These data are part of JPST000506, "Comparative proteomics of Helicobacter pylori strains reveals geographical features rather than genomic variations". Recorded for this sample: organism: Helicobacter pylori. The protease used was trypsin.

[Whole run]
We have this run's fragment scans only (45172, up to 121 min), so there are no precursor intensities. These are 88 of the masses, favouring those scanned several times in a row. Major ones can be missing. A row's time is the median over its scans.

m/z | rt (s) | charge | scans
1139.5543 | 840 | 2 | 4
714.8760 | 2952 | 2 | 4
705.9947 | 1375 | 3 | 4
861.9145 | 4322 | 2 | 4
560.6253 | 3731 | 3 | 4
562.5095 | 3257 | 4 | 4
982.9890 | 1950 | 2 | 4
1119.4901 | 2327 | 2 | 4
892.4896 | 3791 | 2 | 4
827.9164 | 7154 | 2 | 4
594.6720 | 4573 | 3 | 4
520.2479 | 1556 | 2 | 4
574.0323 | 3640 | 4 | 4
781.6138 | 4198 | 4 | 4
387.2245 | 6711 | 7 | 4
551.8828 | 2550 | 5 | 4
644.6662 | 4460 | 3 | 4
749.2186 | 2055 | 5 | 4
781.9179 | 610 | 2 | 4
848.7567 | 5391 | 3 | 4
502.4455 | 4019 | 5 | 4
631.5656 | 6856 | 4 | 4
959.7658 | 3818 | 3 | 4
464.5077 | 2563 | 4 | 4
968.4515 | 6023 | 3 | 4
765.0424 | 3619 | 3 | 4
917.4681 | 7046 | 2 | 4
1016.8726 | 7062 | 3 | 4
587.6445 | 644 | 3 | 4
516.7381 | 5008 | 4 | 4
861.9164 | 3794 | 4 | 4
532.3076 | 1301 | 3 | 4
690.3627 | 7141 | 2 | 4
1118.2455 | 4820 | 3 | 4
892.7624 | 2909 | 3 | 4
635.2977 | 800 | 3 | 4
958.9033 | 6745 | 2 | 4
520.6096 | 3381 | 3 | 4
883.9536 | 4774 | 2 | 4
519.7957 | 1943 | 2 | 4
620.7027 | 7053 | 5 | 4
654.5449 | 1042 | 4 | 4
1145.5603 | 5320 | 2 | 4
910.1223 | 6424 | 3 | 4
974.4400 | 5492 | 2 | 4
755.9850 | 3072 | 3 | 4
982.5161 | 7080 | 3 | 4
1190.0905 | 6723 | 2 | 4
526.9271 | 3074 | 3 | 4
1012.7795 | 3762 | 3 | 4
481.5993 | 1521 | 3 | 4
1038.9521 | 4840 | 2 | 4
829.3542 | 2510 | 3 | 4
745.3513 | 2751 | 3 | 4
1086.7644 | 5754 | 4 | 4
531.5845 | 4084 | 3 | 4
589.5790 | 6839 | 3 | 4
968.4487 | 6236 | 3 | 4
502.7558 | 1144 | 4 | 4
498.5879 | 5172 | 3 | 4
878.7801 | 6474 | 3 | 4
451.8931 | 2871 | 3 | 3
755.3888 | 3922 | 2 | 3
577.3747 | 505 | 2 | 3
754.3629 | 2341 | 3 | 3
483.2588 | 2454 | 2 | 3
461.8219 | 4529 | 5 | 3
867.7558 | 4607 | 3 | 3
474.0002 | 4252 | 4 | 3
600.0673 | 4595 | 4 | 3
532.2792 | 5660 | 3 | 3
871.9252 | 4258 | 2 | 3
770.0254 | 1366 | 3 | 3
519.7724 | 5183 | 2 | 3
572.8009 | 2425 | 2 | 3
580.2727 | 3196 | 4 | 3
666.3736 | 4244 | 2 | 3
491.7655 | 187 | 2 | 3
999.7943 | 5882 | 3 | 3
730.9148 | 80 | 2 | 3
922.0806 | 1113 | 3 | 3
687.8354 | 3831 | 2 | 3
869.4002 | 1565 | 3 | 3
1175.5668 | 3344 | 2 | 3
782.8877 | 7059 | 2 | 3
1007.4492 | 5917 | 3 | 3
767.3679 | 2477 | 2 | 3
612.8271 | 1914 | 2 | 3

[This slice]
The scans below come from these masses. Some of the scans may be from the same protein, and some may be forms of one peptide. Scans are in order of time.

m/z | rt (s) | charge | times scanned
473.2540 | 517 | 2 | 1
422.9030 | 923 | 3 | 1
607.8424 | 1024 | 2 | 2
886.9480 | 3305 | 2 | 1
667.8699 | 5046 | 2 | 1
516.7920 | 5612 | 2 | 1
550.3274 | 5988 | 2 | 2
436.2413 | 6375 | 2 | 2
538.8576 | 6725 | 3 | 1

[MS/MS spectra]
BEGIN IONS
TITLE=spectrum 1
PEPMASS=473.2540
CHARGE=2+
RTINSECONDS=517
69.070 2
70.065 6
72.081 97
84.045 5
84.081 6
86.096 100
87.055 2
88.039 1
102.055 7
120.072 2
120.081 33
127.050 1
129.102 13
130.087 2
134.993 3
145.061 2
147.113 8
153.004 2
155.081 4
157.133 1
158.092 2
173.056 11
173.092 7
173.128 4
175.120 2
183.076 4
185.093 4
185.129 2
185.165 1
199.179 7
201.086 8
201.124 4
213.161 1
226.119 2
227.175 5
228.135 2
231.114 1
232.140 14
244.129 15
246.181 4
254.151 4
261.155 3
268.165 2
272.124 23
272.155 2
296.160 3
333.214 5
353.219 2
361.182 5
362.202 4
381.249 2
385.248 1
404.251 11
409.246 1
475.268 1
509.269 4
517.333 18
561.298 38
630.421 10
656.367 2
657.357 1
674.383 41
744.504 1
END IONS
Peptide matches:
1) DGVLSLEGR (prob. 0.99)
Protein: Motility protein A (motA, P65410)
Assigned peaks: 175.120 y1, 232.140 y2, 361.182 y3, 561.298 y5, 674.383 y6, 173.056 b2, 272.124 b3, 158.092 y1-NH3, 656.367 y6-H2O, 657.357 y6-NH3, 88.039 a1, 145.061 a2, 244.129 a3, 173.128 internal LS-CO, 185.165 internal VL-CO, 201.124 internal LS, 213.161 internal VL, 72.081 imm. V, 84.045 imm. E-H2O, 86.096 imm. L/I, 102.055 imm. E
Further peaks fit a co-eluting peptide: EAIILASVK (2+), giving 147.113 y1, 201.086 b2, 246.181 y2, 333.214 y3, 404.251 y4, 517.333 y5, 630.421 y6

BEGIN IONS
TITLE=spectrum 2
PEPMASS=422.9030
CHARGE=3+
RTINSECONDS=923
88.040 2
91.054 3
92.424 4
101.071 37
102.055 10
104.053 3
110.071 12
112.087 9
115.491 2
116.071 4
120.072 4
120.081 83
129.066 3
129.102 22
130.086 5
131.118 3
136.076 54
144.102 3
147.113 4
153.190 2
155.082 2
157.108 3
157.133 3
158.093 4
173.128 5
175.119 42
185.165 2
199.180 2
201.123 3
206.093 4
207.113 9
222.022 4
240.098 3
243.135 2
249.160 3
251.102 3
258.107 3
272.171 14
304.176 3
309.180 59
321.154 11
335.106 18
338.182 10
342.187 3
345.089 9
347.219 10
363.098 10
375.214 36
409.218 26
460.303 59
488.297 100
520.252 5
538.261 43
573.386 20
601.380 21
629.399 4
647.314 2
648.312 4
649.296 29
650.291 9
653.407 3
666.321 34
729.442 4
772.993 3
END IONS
Peptide matches:
1) RFAIIQEAYR (prob. 0.99)
Protein: DnaJ domain protein (HPATCC43504_00458, A0AAD1DC73)
Assigned peaks: 175.119 y1, 338.182 y2, 409.218 y3, 538.261 y4, 666.321 y5, 304.176 b2, 375.214 b3, 488.297 b4, 601.380 b5, 729.442 b6, 157.108 y1-H2O, 158.093 y1-NH3, 321.154 y2-NH3, 520.252 y4-H2O, 648.312 y5-H2O, 649.296 y5-NH3, 347.219 a3, 460.303 a4, 573.386 a5, 240.098 internal QE-H2O, 258.107 internal QE, 101.071 imm. Q, 102.055 imm. E, 112.087 imm. R-NH3, 120.081 imm. F, 136.076 imm. Y

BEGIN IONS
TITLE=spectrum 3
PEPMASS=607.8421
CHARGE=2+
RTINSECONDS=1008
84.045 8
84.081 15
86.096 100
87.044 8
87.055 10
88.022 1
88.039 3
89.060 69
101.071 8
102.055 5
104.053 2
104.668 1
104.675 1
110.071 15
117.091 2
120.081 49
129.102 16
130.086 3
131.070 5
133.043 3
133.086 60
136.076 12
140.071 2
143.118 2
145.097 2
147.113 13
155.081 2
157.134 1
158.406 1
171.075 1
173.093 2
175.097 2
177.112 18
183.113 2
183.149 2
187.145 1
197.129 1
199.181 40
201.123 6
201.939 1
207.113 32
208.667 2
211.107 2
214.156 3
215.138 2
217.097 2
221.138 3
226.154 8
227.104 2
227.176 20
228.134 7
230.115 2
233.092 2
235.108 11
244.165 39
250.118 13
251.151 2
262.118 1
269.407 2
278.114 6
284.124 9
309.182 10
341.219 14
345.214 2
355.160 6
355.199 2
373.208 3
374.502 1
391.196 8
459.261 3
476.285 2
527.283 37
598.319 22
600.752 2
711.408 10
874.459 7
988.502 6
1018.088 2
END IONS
Peptide matches:
1) LLNYIAPGEPK (prob. 0.99)
Protein: Motility protein A (motA, P65410)
Assigned peaks: 147.113 y1, 244.165 y2, 373.208 y3, 527.283 y5, 598.319 y6, 711.408 y7, 874.459 y8, 988.502 y9, 227.176 b2, 341.219 b3, 129.102 y1-H2O, 130.086 y1-NH3, 226.154 y2-H2O, 355.199 y3-H2O, 199.181 a2, 155.081 internal PG, 227.104 internal EP, 228.134 internal LN, 250.118 internal NY-CO, 278.114 internal NY, 284.124 internal PGE, 355.160 internal APGE, 391.196 internal LNY, 84.045 imm. E-H2O, 84.081 imm. K-NH3, 86.096 imm. L/I, 87.055 imm. N, 102.055 imm. E, 136.076 imm. Y

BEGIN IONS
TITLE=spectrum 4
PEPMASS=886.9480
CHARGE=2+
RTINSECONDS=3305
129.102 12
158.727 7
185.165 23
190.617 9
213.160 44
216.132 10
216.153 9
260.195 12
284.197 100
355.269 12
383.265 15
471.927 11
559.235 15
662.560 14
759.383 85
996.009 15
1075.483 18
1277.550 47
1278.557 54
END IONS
Peptide matches:
1) IVAVISDSNDPNEMIR (prob. 0.90)
Protein: RIP metalloprotease RseP (rseP, A0A438XNB9)
Assigned peaks: 759.383 y6, 1075.483 y9, 1277.550 y11, 213.160 b2, 284.197 b3, 383.265 b4, 185.165 a2, 355.269 a4, 1278.557 y11 iso1

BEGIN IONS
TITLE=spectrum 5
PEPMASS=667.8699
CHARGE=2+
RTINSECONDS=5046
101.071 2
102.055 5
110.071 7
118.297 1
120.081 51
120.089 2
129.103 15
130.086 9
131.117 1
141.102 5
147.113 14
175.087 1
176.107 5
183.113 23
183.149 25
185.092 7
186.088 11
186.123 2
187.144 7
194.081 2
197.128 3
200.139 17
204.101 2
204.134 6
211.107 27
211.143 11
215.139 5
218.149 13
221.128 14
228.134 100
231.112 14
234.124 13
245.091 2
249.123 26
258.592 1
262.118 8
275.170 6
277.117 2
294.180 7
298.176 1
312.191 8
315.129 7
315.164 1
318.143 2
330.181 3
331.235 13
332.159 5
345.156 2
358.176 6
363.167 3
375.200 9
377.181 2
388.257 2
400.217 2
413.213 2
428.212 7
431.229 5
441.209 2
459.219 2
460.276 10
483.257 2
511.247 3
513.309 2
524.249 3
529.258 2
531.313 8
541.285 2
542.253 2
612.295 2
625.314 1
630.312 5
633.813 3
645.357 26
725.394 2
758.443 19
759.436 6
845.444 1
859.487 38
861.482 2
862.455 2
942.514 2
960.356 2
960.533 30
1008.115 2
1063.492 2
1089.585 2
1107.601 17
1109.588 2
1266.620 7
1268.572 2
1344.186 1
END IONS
Peptide matches:
1) LNFTTINAEIAK (prob. 0.99)
Protein: Flagellar motor switch protein FliN (fliY, A0A7K1NYS7)
Assigned peaks: 147.113 y1, 218.149 y2, 331.235 y3, 460.276 y4, 531.313 y5, 645.357 y6, 758.443 y7, 859.487 y8, 960.533 y9, 1107.601 y10, 228.134 b2, 375.200 b3, 129.103 y1-H2O, 130.086 y1-NH3, 513.309 y5-H2O, 942.514 y9-H2O, 1089.585 y10-H2O, 211.107 b2-NH3, 358.176 b3-NH3, 459.219 b4-NH3, 200.139 a2, 186.088 internal NA, 187.144 internal TI-CO, 197.128 internal TI-H2O, 215.139 internal TI, 221.128 internal FT-CO, 231.112 internal FT-H2O, 234.124 internal NF-CO, 249.123 internal FT, 262.118 internal NF, 315.129 internal NAE, 345.156 internal NFT-H2O, 363.167 internal NFT, 400.217 internal TINA, 428.212 internal INAE, 102.055 imm. E, 120.081 imm. F
Further peaks fit a co-eluting peptide: EFPLTFPSGYHAEHLAGK (3+), giving 204.134 y2, 275.170 y3, 277.117 b2, 388.257 y4, 725.394 y7, 862.455 y8, 1266.620 y12

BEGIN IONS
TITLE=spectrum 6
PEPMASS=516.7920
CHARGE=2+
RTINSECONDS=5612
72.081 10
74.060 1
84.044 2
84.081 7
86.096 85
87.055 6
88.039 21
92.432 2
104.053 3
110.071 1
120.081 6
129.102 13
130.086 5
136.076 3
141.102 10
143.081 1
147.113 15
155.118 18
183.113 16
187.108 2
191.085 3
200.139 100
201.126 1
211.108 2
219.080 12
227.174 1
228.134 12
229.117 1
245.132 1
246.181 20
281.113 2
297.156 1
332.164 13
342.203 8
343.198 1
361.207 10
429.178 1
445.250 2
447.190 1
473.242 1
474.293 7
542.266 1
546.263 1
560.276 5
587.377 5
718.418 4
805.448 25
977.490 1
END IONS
Peptide matches:
1) NISMLLDVK (prob. 0.99)
Protein: Flagellar motor switch protein FliN (fliY, A0A7K1NYS7)
Assigned peaks: 147.113 y1, 246.181 y2, 361.207 y3, 474.293 y4, 587.377 y5, 718.418 y6, 805.448 y7, 228.134 b2, 129.102 y1-H2O, 130.086 y1-NH3, 343.198 y3-H2O, 211.108 b2-NH3, 297.156 b3-H2O, 429.178 b4-NH3, 542.266 b5-NH3, 87.055 a1, 200.139 a2, 191.085 internal SM-CO, 219.080 internal SM, 227.174 internal LL, 229.117 internal LD, 245.132 internal ML, 332.164 internal ISM, 342.203 internal LLD, 445.250 internal ISML, 473.242 internal MLLD, 72.081 imm. V, 84.081 imm. K-NH3, 86.096 imm. L/I, 88.039 imm. D, 104.053 imm. M

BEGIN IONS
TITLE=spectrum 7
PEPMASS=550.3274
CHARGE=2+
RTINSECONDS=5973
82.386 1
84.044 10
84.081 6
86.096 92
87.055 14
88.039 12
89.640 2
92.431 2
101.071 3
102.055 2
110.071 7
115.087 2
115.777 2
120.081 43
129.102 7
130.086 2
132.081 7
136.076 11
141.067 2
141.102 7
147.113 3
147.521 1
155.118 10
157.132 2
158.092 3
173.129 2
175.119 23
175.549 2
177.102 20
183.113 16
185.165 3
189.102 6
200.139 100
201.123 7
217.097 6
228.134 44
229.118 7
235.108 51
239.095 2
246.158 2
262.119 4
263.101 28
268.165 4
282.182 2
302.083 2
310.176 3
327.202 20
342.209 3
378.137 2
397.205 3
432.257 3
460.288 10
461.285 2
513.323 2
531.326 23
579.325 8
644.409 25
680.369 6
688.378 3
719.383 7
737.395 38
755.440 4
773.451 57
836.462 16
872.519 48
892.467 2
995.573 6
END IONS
Peptide matches:
1) NLVELATLAR (prob. 0.99)
Protein: Motility protein A (motA, P65410)
Assigned peaks: 175.119 y1, 246.158 y2, 460.288 y4, 531.326 y5, 644.409 y6, 773.451 y7, 872.519 y8, 228.134 b2, 327.202 b3, 158.092 y1-NH3, 342.209 y3-NH3, 755.440 y7-H2O, 310.176 b3-NH3, 87.055 a1, 200.139 a2, 201.123 internal VE-CO, 229.118 internal VE, 84.044 imm. E-H2O, 86.096 imm. L/I, 102.055 imm. E

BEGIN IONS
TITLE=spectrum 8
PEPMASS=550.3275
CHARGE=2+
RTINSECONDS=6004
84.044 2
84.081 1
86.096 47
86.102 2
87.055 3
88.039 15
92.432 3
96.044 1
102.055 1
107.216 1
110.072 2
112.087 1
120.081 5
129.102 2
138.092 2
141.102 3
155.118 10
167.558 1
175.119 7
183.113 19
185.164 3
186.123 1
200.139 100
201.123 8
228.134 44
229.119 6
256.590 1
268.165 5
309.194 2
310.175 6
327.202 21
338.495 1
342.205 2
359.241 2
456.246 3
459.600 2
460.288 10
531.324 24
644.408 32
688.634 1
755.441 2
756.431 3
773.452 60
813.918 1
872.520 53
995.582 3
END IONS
Same precursor as scan 7. The peaks in common include scan 7's b2, b3, y1, y4, y5, y6, y7 and y8.
Peptide matches:
1) NLVELATLAR (prob. 0.99)
Protein: Motility protein A (motA, P65410)
Assigned peaks: 175.119 y1, 359.241 y3, 460.288 y4, 531.324 y5, 644.408 y6, 773.452 y7, 872.520 y8, 228.134 b2, 327.202 b3, 456.246 b4, 755.441 y7-H2O, 756.431 y7-NH3, 309.194 b3-H2O, 310.175 b3-NH3, 87.055 a1, 200.139 a2, 201.123 internal VE-CO, 229.119 internal VE, 342.205 internal LVE, 84.044 imm. E-H2O, 86.096 imm. L/I, 102.055 imm. E, 112.087 imm. R-NH3

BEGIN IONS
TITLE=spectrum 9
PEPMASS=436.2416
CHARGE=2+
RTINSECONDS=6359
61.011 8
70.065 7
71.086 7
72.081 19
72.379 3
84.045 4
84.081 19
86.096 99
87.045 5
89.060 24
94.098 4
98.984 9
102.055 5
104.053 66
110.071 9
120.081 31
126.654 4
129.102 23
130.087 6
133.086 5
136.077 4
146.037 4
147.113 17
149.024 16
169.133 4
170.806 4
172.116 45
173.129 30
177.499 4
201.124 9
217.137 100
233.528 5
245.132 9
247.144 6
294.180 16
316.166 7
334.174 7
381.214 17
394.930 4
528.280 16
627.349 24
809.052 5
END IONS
Peptide matches:
1) MIVFSFK (prob. 0.90)
Protein: Flagellar motor switch protein FliN (fliY, A0A7K1NYS7)
Assigned peaks: 147.113 y1, 294.180 y2, 381.214 y3, 528.280 y4, 627.349 y5, 245.132 b2, 129.102 y1-H2O, 130.087 y1-NH3, 217.137 a2, 247.144 internal VF, 316.166 internal VFS-H2O, 334.174 internal VFS, 72.081 imm. V, 84.081 imm. K-NH3, 86.096 imm. L/I, 104.053 imm. M, 120.081 imm. F

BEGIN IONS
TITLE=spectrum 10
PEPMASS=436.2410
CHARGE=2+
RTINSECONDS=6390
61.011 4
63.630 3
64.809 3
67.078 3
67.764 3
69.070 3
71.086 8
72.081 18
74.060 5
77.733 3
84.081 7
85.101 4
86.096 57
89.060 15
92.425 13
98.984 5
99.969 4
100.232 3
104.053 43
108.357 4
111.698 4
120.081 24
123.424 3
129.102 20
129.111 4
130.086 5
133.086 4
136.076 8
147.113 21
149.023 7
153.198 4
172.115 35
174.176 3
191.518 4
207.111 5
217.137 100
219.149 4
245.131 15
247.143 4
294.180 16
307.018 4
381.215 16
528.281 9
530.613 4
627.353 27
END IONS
The same precursor as scan 9. The peaks in common include that scan's b2, y1, y2, y3, y4 and y5.
Peptide matches:
1) MIVFSFK (prob. 0.85)
2) none of these (prob. 0.15)
Protein: Flagellar motor switch protein FliN (fliY, A0A7K1NYS7)
Assigned peaks: 147.113 y1, 294.180 y2, 381.215 y3, 528.281 y4, 627.353 y5, 245.131 b2, 129.102 y1-H2O, 130.086 y1-NH3, 217.137 a2, 219.149 internal VF-CO, 247.143 internal VF, 72.081 imm. V, 84.081 imm. K-NH3, 86.096 imm. L/I, 104.053 imm. M, 120.081 imm. F

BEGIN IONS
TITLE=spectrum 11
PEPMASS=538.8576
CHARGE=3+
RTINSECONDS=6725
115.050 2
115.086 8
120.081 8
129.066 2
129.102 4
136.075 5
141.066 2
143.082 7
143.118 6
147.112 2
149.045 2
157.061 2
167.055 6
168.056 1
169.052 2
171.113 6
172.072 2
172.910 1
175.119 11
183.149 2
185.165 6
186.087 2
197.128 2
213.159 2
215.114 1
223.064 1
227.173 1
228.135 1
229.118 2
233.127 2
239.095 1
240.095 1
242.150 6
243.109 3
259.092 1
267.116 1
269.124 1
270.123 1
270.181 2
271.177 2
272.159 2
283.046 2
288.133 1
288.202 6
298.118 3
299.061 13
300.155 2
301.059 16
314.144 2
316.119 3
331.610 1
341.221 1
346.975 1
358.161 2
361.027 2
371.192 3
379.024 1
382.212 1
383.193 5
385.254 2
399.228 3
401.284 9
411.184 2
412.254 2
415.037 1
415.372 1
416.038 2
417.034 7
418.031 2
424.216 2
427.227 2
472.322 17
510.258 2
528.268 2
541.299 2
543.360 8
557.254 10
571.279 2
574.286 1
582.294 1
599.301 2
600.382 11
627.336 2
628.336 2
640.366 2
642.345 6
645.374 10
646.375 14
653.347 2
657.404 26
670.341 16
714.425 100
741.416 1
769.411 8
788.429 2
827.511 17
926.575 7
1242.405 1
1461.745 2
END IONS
Peptide matches: no peptide assigned

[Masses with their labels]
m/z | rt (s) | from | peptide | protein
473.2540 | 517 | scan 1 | DGVLSLEGR | motA
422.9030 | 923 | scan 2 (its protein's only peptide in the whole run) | RFAIIQEAYR | DnaJ domain protein (A0AAD1DC73) (rests on one peptide)
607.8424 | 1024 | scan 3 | LLNYIAPGEPK | motA
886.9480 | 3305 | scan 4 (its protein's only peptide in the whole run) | IVAVISDSNDPNEMIR | rseP (rests on one peptide)
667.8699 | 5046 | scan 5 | LNFTTINAEIAK | fliY
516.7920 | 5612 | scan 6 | NISMLLDVK | fliY
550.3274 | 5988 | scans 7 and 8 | NLVELATLAR | motA
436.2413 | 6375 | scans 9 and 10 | MIVFSFK | fliY
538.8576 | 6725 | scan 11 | unassigned | -

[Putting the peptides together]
- Scans 1, 3, 7 and 8: 3 peptides of Motility protein A (motA, P65410). These scans cover residues 80-89, 91-99 and 241-251 of its 257 residues.
- Scans 5, 6, 9 and 10: 3 peptides of Flagellar motor switch protein FliN (fliY, A0A7K1NYS7). These scans cover residues 121-132, 143-149 and 203-211 of its 287 residues.